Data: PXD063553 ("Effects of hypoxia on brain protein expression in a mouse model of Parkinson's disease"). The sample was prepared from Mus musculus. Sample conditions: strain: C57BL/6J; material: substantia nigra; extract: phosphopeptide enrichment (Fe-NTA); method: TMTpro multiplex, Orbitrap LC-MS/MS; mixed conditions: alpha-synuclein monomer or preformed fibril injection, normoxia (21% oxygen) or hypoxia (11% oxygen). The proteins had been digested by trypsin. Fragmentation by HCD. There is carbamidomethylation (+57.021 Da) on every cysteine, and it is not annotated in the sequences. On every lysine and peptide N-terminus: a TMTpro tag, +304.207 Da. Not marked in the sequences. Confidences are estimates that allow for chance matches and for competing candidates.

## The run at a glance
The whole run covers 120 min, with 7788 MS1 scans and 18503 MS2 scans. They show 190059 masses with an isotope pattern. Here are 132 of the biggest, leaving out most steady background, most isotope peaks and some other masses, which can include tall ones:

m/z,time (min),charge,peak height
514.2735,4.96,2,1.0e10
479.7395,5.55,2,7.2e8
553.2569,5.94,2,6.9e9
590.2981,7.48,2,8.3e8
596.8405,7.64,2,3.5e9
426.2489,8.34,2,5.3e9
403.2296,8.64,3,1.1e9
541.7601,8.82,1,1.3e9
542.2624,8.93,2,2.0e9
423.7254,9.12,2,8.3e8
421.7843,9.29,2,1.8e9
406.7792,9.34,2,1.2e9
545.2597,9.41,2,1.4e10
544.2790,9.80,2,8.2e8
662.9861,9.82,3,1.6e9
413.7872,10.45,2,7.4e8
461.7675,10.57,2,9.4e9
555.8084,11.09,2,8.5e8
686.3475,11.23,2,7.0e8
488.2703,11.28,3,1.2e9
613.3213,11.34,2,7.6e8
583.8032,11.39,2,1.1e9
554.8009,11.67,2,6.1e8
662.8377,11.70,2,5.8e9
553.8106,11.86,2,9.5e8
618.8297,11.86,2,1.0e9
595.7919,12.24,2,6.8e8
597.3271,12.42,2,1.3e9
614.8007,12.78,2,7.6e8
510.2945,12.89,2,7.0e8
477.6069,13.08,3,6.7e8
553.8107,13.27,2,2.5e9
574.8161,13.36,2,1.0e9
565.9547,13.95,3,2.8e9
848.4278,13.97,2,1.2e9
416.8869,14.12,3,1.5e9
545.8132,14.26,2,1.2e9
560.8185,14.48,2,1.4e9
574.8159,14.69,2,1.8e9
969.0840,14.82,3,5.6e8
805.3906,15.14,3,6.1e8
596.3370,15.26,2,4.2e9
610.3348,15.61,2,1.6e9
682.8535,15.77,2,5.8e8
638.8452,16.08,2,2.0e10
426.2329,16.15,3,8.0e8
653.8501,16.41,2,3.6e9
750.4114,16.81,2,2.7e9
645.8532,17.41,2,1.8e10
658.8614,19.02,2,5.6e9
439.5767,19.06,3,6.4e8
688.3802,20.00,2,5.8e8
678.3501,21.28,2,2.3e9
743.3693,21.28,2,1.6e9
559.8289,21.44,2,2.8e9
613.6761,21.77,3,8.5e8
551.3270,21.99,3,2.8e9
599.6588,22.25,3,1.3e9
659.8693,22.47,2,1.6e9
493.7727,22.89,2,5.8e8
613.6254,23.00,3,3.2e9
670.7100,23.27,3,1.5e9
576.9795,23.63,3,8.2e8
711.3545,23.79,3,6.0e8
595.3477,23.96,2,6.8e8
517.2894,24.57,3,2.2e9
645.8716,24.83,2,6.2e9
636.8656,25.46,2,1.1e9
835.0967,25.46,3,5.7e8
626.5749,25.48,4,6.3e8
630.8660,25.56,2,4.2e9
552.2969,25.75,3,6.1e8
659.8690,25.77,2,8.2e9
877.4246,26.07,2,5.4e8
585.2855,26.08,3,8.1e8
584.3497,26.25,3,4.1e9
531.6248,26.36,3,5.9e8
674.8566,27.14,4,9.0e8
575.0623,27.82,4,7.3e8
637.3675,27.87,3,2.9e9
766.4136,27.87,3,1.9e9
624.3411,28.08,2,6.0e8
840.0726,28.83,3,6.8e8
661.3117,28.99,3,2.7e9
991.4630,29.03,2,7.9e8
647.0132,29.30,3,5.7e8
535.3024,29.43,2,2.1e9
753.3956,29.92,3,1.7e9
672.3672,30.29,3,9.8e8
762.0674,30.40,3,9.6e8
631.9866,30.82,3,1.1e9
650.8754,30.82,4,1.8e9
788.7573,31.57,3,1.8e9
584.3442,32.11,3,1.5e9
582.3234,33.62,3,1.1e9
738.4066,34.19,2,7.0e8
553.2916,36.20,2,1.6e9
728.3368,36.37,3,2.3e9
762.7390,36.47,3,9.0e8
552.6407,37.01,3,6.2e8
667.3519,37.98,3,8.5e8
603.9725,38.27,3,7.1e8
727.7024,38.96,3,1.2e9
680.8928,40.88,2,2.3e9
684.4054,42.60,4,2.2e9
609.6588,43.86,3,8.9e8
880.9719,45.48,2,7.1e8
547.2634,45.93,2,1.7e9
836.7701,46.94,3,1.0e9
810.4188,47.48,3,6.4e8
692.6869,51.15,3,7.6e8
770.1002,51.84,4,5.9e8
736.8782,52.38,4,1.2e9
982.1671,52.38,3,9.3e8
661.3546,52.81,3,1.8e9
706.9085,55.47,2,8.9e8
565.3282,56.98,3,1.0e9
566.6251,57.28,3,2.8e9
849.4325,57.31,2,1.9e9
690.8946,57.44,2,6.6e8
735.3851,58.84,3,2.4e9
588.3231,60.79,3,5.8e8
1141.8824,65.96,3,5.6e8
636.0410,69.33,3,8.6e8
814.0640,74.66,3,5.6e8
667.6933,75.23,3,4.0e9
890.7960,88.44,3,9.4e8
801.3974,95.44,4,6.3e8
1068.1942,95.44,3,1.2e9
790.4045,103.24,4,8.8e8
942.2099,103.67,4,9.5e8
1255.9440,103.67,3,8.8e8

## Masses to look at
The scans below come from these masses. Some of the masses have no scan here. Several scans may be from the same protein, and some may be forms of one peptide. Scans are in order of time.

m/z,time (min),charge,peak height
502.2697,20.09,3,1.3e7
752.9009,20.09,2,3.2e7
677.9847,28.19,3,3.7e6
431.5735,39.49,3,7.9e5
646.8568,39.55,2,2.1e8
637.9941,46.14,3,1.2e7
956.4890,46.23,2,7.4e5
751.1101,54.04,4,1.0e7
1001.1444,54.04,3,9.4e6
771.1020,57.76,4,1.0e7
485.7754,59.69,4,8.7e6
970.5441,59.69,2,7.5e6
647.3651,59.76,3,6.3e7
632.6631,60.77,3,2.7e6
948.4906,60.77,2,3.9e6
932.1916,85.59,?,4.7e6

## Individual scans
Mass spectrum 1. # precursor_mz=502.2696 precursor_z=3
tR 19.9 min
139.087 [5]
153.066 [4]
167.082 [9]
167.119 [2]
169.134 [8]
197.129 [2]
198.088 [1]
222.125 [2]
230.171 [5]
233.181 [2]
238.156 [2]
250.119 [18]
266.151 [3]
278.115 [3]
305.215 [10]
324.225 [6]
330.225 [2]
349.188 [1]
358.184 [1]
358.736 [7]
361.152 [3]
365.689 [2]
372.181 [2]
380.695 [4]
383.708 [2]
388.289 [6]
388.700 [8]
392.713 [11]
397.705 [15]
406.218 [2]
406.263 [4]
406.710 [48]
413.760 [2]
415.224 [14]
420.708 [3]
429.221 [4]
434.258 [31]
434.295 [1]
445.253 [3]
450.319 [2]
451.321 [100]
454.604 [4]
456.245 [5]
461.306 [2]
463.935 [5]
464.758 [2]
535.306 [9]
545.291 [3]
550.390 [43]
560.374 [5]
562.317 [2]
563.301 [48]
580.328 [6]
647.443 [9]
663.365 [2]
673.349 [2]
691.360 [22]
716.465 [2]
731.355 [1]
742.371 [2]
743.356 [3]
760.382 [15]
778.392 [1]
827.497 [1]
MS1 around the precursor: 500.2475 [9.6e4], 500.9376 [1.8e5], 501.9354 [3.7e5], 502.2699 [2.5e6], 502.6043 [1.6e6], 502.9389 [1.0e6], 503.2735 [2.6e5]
Proposed peptides:
* EEQS[+79.9663]PVK, 99%
Interpreted peaks: {"451.321": "y1+", "550.390": "y2+", "647.443": "y3+", "324.225": "y3++", "434.258": "b1+", "563.301": "b2+", "691.360": "b3+", "434.295": "y1-NH3+", "716.465": "y4-H3PO4+", "358.736": "y4-H3PO4++", "545.291": "b2-H2O+", "673.349": "b3-H2O+", "760.382": "b4-H3PO4+", "406.263": "a1+", "535.306": "a2+", "663.365": "a3+", "169.134": "int PV-CO", "197.129": "int PV", "305.215": "whole tag"}

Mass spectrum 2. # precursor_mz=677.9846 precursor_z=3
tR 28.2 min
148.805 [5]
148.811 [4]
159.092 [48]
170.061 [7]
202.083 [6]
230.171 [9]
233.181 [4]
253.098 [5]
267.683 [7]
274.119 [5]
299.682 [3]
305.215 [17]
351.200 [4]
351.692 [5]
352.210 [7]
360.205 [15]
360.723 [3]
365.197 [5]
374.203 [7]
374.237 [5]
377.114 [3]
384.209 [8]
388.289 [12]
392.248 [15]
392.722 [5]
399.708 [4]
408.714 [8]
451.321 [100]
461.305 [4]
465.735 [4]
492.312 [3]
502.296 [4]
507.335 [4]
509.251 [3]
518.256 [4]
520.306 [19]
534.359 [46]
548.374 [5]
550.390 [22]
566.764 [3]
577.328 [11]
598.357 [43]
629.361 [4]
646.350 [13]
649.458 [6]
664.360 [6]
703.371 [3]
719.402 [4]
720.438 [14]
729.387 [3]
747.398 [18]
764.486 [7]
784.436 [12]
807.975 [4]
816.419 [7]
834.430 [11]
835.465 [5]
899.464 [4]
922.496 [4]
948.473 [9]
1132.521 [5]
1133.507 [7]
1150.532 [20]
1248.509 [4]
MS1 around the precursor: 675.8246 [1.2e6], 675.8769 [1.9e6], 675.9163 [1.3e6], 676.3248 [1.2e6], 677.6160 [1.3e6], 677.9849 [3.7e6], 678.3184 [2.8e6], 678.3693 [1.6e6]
Proposed peptides:
* SQGST[+79.9663]SNSDWM[+15.9949]K, 55%
* SQGS[+79.9663]TSNSDWM[+15.9949]K, 20%
* SQGSTS[+79.9663]NSDWM[+15.9949]K, 20%
Localization is not certain.
Interpreted peaks, taking the likeliest candidate: {"451.321": "y1+", "598.357": "y2+", "299.682": "y2++", "784.436": "y3+", "392.722": "y3++", "899.464": "y4+", "392.248": "b1+", "520.306": "b2+", "577.328": "b3+", "664.360": "b4+", "1248.509": "b9+", "534.359": "y2-CH4SO+", "267.683": "y2-CH4SO++", "720.438": "y3-CH4SO+", "360.723": "y3-CH4SO++", "384.209": "y3-NH3++", "835.465": "y4-CH4SO+", "922.496": "y5-CH4SO+", "502.296": "b2-H2O+", "646.350": "b4-H2O+", "747.398": "b5-H3PO4+", "834.430": "b6-H3PO4+", "948.473": "b7-H3PO4+", "1150.532": "b9-H3PO4+", "492.312": "a2+", "202.083": "int SN", "159.092": "immonium W", "305.215": "whole tag"}

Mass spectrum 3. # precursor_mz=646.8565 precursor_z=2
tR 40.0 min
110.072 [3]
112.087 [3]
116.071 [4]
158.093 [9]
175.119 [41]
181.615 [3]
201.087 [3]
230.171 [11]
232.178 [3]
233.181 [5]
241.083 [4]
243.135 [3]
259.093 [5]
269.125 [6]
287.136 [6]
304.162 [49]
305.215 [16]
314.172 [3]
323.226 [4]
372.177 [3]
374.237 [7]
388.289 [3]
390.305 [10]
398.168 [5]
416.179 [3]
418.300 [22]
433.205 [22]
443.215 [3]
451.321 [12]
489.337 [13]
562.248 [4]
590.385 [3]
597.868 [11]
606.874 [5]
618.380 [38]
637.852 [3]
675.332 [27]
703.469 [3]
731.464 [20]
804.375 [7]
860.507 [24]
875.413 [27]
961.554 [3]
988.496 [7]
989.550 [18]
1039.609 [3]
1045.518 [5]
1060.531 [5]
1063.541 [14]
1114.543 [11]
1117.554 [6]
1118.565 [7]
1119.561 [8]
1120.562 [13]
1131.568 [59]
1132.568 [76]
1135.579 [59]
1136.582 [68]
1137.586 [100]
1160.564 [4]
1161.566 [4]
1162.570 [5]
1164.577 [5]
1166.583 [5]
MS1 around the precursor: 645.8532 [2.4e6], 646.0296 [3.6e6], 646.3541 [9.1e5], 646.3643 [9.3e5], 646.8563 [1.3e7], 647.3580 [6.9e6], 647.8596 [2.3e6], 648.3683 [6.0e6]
Proposed peptides:
* IAELEEER, 99%
Interpreted peaks: {"175.119": "y1+", "304.162": "y2+", "433.205": "y3+", "562.248": "y4+", "675.332": "y5+", "804.375": "y6+", "875.413": "y7+", "418.300": "b1+", "489.337": "b2+", "618.380": "b3+", "731.464": "b4+", "860.507": "b5+", "989.550": "b6+", "158.093": "y1-NH3+", "287.136": "y2-NH3+", "416.179": "y3-NH3+", "390.305": "a1+", "590.385": "a3+", "703.469": "a4+", "961.554": "a6+", "637.852": "precursor-H2O++", "314.172": "int AEL", "372.177": "int ELE", "443.215": "int AELE", "112.087": "immonium R-NH3", "305.215": "whole tag"}

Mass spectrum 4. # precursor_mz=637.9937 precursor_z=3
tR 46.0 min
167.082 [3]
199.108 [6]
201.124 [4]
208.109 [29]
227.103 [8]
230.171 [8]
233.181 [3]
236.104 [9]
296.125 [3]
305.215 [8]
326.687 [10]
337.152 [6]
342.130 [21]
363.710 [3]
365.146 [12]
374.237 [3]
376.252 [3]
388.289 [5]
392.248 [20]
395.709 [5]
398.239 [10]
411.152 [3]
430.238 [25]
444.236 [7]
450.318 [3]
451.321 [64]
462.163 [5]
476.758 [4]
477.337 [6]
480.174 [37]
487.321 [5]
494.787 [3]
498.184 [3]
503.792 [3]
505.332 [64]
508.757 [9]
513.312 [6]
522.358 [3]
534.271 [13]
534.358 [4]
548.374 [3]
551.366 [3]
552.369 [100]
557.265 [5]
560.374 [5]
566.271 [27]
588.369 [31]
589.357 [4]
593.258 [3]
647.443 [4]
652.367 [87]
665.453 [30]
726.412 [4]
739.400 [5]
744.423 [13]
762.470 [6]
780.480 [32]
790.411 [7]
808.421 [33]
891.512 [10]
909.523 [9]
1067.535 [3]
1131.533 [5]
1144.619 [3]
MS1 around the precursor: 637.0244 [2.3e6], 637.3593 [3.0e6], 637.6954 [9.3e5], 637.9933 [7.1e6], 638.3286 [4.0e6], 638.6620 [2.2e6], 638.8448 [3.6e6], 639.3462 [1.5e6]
Proposed peptides:
* SLM[+15.9949]SS[+79.9663]PEDLTK, 98%
Interpreted peaks: {"451.321": "y1+", "552.369": "y2+", "665.453": "y3+", "780.480": "y4+", "909.523": "y5+", "503.792": "y6++", "392.248": "b1+", "505.332": "b2+", "652.367": "b3+", "739.400": "b4+", "534.358": "y2-H2O+", "647.443": "y3-H2O+", "762.470": "y4-H2O+", "891.512": "y5-H2O+", "494.787": "y6-H2O++", "487.321": "b2-H2O+", "588.369": "b3-CH4SO+", "808.421": "b5-H3PO4+", "477.337": "a2+", "199.108": "int PE-CO", "227.103": "int PE", "342.130": "int PED", "305.215": "whole tag"}

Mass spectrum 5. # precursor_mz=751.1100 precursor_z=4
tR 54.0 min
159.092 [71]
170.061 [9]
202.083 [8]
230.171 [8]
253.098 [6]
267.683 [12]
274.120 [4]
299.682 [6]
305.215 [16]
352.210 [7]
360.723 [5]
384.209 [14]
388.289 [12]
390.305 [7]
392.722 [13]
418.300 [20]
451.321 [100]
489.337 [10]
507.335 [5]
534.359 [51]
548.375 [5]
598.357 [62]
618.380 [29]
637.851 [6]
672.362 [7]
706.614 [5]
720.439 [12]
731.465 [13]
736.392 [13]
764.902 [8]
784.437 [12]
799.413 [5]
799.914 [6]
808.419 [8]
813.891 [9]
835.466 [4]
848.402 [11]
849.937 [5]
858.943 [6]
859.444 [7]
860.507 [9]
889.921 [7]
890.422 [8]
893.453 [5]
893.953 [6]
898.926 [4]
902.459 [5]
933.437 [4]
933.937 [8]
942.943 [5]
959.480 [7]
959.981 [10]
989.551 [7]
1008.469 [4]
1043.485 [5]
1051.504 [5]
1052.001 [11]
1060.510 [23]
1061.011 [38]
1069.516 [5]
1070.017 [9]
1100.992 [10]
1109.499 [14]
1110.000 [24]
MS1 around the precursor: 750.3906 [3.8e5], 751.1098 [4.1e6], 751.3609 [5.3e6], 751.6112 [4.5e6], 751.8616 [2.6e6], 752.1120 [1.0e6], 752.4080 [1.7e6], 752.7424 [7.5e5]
Compared with scan 3, this peptide measures about 1708.71 Da heavier. The peaks in common include that scan's b1+, b2+, b3+, b4+, b5+ and b6+.
Proposed peptides:
* IAELEEERS[+79.9663]QGSTSNSDWM[+15.9949]K, 99%
Interpreted peaks: {"451.321": "y1+", "598.357": "y2+", "299.682": "y2++", "784.437": "y3+", "392.722": "y3++", "418.300": "b1+", "489.337": "b2+", "618.380": "b3+", "731.465": "b4+", "860.507": "b5+", "989.551": "b6+", "637.851": "b8++", "813.891": "b11++", "1008.469": "b15++", "1109.499": "b17++", "534.359": "y2-CH4SO+", "267.683": "y2-CH4SO++", "720.439": "y3-CH4SO+", "360.723": "y3-CH4SO++", "384.209": "y3-NH3++", "835.466": "y4-CH4SO+", "672.362": "b9-H3PO4++", "736.392": "b10-H3PO4++", "764.902": "b11-H3PO4++", "808.419": "b12-H3PO4++", "848.402": "b12-H2O++", "858.943": "b13-H3PO4++", "898.926": "b13-H2O++", "902.459": "b14-H3PO4++", "959.480": "b15-H3PO4++", "1060.510": "b17-H3PO4++", "1100.992": "b17-NH3++", "390.305": "a1+", "202.083": "int SN", "159.092": "immonium W", "305.215": "whole tag", "859.444": "b13-H3PO4++ iso1", "959.981": "b15-H3PO4++ iso1", "1061.011": "b17-H3PO4++ iso1", "1110.000": "b17++ iso1"}

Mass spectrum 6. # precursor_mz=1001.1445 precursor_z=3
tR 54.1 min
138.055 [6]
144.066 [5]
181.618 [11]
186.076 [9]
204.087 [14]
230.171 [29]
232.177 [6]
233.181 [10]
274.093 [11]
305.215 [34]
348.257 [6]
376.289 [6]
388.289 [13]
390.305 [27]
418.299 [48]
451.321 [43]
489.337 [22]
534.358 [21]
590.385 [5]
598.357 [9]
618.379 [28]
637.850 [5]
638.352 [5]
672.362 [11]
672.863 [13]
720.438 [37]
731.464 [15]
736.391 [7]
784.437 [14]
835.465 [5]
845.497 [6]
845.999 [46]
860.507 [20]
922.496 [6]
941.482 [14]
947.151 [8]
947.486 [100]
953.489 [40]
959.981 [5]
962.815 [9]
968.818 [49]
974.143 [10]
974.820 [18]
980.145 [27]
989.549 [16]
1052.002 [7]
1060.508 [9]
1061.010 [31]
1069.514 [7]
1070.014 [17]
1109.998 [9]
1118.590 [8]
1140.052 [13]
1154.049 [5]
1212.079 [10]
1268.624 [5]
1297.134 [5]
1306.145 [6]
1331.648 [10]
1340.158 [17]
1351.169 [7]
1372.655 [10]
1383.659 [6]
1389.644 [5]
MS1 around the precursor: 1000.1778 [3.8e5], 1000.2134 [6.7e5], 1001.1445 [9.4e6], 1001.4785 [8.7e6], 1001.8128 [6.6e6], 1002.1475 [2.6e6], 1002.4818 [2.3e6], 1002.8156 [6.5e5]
The same neutral mass as scan 5, at another charge and at about the same time. Recurring here: scan 5's b3+, b4+, b5+, b6+, b8++, y1+, y2+ and y3+.
Proposed peptides:
* IAELEEERS[+79.9663]QGSTSNSDWM[+15.9949]K, 90%
Interpreted peaks: {"451.321": "y1+", "598.357": "y2+", "784.437": "y3+", "418.299": "b1+", "489.337": "b2+", "618.379": "b3+", "731.464": "b4+", "860.507": "b5+", "989.549": "b6+", "1118.590": "b7+", "637.850": "b8++", "534.358": "y2-CH4SO+", "720.438": "y3-CH4SO+", "835.465": "y4-CH4SO+", "922.496": "y5-CH4SO+", "672.362": "b9-H3PO4++", "736.391": "b10-H3PO4++", "1060.508": "b17-H3PO4++", "390.305": "a1+", "590.385": "a3+", "305.215": "whole tag", "638.352": "b8++ iso1", "672.863": "b9-H3PO4++ iso1"}

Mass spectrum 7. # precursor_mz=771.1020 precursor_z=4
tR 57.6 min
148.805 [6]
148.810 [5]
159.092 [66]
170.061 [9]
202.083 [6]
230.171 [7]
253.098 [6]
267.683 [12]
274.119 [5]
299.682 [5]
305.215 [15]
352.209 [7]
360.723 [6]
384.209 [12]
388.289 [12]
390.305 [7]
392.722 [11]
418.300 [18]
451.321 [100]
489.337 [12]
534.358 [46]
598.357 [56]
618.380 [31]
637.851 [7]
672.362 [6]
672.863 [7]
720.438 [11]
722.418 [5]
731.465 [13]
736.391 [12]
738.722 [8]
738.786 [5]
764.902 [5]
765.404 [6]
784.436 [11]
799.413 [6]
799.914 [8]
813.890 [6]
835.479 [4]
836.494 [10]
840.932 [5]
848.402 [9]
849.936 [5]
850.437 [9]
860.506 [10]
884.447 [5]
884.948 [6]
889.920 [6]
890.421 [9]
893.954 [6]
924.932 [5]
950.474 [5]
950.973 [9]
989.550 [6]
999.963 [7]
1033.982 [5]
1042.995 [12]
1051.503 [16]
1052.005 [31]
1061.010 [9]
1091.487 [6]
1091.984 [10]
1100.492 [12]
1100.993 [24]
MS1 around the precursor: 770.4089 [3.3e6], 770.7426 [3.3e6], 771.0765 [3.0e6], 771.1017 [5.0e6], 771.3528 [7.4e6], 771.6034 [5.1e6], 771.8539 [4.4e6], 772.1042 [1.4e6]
Against scan 6, the neutral mass is about 79.97 Da heavier. The peaks in common include scan 6's b3+, b4+, b5+, b6+, b8++, y1+, y2+ and y3+.
Proposed peptides:
* IAELEEERS[+79.9663]QGS[+79.9663]TSNSDWM[+15.9949]K, 60%
* IAELEEERS[+79.9663]QGSTS[+79.9663]NSDWM[+15.9949]K, 20%
* IAELEEERS[+79.9663]QGSTSNS[+79.9663]DWM[+15.9949]K, 10%
* IAELEEERS[+79.9663]QGST[+79.9663]SNSDWM[+15.9949]K, 5%
Localization is not certain.
Interpreted peaks, taking the likeliest candidate: {"451.321": "y1+", "598.357": "y2+", "299.682": "y2++", "784.436": "y3+", "392.722": "y3++", "418.300": "b1+", "489.337": "b2+", "618.380": "b3+", "731.465": "b4+", "860.506": "b5+", "989.550": "b6+", "637.851": "b8++", "813.890": "b11++", "534.358": "y2-CH4SO+", "267.683": "y2-CH4SO++", "720.438": "y3-CH4SO+", "360.723": "y3-CH4SO++", "384.209": "y3-NH3++", "672.362": "b9-H3PO4++", "736.391": "b10-H3PO4++", "764.902": "b11-H3PO4++", "848.402": "b12-H3PO4++", "1100.492": "b17-H3PO4++", "390.305": "a1+", "202.083": "int SN", "159.092": "immonium W", "305.215": "whole tag", "672.863": "b9-H3PO4++ iso1", "765.404": "b11-H3PO4++ iso1", "1100.993": "b17-H3PO4++ iso1"}

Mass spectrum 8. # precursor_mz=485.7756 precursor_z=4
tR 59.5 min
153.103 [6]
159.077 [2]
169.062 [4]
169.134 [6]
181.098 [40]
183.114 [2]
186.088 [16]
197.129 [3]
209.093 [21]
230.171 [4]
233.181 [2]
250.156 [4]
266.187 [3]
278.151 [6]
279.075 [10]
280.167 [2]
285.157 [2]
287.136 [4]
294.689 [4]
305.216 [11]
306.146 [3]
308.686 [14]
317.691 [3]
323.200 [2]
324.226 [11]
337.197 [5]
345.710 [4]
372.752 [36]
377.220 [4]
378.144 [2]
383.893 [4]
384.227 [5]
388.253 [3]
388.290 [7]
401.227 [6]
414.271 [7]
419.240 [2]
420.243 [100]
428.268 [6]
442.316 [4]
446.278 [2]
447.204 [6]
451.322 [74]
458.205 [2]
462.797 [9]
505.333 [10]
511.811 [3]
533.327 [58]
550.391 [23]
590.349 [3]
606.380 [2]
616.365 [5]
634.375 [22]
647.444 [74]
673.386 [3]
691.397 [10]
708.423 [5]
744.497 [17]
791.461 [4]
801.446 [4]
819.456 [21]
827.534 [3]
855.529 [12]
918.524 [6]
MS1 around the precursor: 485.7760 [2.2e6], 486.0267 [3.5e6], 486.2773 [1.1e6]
Proposed peptides:
* DLTGQVPT[+79.9663]PPVK, 99%
Interpreted peaks: {"451.322": "y1+", "550.391": "y2+", "647.444": "y3+", "324.226": "y3++", "744.497": "y4+", "372.752": "y4++", "420.243": "b1+", "533.327": "b2+", "634.375": "b3+", "691.397": "b4+", "819.456": "b5+", "918.524": "b6+", "827.534": "y5-H3PO4+", "414.271": "y5-H3PO4++", "462.797": "y6-H3PO4++", "616.365": "b3-H2O+", "673.386": "b4-H2O+", "801.446": "b5-H2O+", "505.333": "a2+", "606.380": "a3+", "791.461": "a5+", "159.077": "int TG", "169.134": "int VP-CO", "186.088": "int GQ", "197.129": "int VP", "279.075": "int PT[+79.9663]", "285.157": "int GQV", "287.136": "int TGQ", "378.144": "int VPT[+79.9663]", "305.216": "whole tag"}

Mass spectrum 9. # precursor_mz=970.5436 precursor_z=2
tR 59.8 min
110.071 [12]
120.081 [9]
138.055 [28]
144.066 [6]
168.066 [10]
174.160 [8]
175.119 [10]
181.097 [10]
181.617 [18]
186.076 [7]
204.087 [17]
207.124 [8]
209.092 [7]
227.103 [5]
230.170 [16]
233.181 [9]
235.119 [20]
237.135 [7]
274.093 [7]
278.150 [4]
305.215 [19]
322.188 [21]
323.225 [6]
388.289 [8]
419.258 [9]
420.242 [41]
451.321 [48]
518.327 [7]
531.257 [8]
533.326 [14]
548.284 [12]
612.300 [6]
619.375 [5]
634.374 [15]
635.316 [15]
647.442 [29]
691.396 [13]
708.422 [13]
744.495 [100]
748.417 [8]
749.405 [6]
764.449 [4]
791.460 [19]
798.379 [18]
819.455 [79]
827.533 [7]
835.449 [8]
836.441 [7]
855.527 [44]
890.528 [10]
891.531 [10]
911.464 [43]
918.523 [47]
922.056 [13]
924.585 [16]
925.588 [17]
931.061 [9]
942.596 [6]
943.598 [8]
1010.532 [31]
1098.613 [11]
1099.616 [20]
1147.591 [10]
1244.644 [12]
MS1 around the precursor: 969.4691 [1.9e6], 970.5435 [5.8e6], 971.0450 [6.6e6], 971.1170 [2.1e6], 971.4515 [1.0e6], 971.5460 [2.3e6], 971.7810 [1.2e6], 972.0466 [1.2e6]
Same neutral mass as scan 8, at another charge and at about the same time. The peaks in common include scan 8's b2+, b3+, b4+, b5+, b6+, y1+, y3+ and y4+.
Proposed peptides:
* DLTGQVPT[+79.9663]PPVK, 99%
Interpreted peaks: {"451.321": "y1+", "647.442": "y3+", "744.495": "y4+", "420.242": "b1+", "533.326": "b2+", "634.374": "b3+", "691.396": "b4+", "819.455": "b5+", "918.523": "b6+", "827.533": "y5-H3PO4+", "924.585": "y6-H3PO4+", "1098.613": "b8-H3PO4+", "791.460": "a5+", "890.528": "a6+", "305.215": "whole tag", "891.531": "a6+ iso1", "925.588": "y6-H3PO4+ iso1"}

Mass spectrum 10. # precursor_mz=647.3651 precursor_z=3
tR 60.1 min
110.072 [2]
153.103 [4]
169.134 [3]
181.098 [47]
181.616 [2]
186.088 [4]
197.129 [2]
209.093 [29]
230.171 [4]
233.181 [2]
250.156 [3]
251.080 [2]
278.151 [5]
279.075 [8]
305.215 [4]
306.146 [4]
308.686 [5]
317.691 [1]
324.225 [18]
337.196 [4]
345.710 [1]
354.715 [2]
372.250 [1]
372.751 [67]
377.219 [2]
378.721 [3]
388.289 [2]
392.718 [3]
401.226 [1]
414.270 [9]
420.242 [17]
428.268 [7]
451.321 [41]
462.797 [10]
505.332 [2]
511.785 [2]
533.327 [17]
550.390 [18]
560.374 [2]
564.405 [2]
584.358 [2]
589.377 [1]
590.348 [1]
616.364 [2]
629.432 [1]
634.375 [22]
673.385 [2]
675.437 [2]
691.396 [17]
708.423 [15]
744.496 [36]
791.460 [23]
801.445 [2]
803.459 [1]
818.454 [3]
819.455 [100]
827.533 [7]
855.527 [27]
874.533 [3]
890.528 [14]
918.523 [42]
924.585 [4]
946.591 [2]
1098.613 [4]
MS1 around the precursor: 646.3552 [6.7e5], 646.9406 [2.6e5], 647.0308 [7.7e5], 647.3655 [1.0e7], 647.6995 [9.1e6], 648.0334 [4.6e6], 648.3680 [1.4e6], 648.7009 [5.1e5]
Same neutral mass as scan 8, in a different charge state. Shared peaks include that scan's b4+, b5+, b6+, y1+, y2+, y3++, y4+ and y4++.
Proposed peptides:
* DLTGQVPT[+79.9663]PPVK, 99%
Interpreted peaks: {"451.321": "y1+", "550.390": "y2+", "324.225": "y3++", "744.496": "y4+", "372.751": "y4++", "511.785": "y6++", "420.242": "b1+", "533.327": "b2+", "634.375": "b3+", "691.396": "b4+", "819.455": "b5+", "918.523": "b6+", "629.432": "y3-H2O+", "827.533": "y5-H3PO4+", "414.270": "y5-H3PO4++", "924.585": "y6-H3PO4+", "462.797": "y6-H3PO4++", "616.364": "b3-H2O+", "673.385": "b4-H2O+", "801.445": "b5-H2O+", "1098.613": "b8-H3PO4+", "505.332": "a2+", "791.460": "a5+", "890.528": "a6+", "169.134": "int VP-CO", "186.088": "int GQ", "197.129": "int VP", "251.080": "int PT[+79.9663]-CO", "279.075": "int PT[+79.9663]", "305.215": "whole tag"}

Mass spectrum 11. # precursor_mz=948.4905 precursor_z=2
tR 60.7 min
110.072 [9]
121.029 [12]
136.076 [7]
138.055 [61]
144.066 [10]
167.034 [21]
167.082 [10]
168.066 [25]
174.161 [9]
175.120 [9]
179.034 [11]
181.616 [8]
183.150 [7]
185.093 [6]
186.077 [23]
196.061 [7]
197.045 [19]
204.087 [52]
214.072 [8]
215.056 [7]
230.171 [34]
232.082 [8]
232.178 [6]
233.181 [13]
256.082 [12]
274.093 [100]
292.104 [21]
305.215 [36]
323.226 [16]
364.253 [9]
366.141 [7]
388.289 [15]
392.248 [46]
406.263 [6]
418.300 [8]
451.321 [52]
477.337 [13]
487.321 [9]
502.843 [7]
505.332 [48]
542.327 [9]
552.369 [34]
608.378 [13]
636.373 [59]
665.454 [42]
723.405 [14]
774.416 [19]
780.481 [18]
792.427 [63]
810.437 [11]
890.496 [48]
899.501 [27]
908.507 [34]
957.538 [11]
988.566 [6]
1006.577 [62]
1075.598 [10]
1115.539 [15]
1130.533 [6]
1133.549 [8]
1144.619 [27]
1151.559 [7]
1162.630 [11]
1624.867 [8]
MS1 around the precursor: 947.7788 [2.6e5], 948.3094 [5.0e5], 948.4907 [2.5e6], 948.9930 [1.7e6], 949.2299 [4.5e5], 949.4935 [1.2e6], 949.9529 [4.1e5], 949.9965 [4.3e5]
Compared with scan 4, the neutral mass is about 15.99 Da lighter. The peaks in common include scan 4's b1+, b2+, y1+, y2+, y3+ and y4+. Moved by the same mass: scan 4's b3+ to 636.373, b4+ to 723.405.
Proposed peptides:
* SLMSS[+79.9663]PEDLTK, 99%
Interpreted peaks: {"451.321": "y1+", "552.369": "y2+", "665.454": "y3+", "780.481": "y4+", "1006.577": "y6+", "392.248": "b1+", "505.332": "b2+", "636.373": "b3+", "723.405": "b4+", "988.566": "y6-H2O+", "1075.598": "y7-H3PO4+", "1162.630": "y8-H3PO4+", "487.321": "b2-H2O+", "792.427": "b5-H3PO4+", "1133.549": "b8-H3PO4+", "364.253": "a1+", "477.337": "a2+", "608.378": "a3+", "899.501": "precursor-H3PO4++", "305.215": "whole tag"}

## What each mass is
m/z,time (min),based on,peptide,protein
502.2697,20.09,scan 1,EEQS[+79.9663]PVK,Map1b
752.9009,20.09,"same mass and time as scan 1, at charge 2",EEQS[+79.9663]PVK,Map1b
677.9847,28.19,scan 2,SQGST[+79.9663]SNSDWM[+15.9949]K (site uncertain),Map1b
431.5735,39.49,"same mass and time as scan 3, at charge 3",IAELEEER,Map1b
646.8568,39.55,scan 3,IAELEEER,Map1b
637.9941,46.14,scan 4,SLM[+15.9949]SS[+79.9663]PEDLTK,Map1b
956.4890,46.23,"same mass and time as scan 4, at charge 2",SLM[+15.9949]SS[+79.9663]PEDLTK,Map1b
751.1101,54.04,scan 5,IAELEEERS[+79.9663]QGSTSNSDWM[+15.9949]K,Map1b
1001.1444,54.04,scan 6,IAELEEERS[+79.9663]QGSTSNSDWM[+15.9949]K,Map1b
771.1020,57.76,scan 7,IAELEEERS[+79.9663]QGS[+79.9663]TSNSDWM[+15.9949]K (site uncertain),Map1b
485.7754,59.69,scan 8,DLTGQVPT[+79.9663]PPVK,Map1b
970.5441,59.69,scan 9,DLTGQVPT[+79.9663]PPVK,Map1b
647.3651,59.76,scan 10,DLTGQVPT[+79.9663]PPVK,Map1b
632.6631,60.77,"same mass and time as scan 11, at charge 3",SLMSS[+79.9663]PEDLTK,Map1b
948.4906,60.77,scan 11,SLMSS[+79.9663]PEDLTK,Map1b
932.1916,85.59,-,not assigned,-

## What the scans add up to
- Scans 1, 2, 3, 4, 5, 6, 7, 8, 9, 10 and 11: 6 peptides of Microtubule-associated protein 1B (Map1b, P14873). These scans cover residues 328-347, 520-531, 611-617 and 825-835 of its 2464 residues.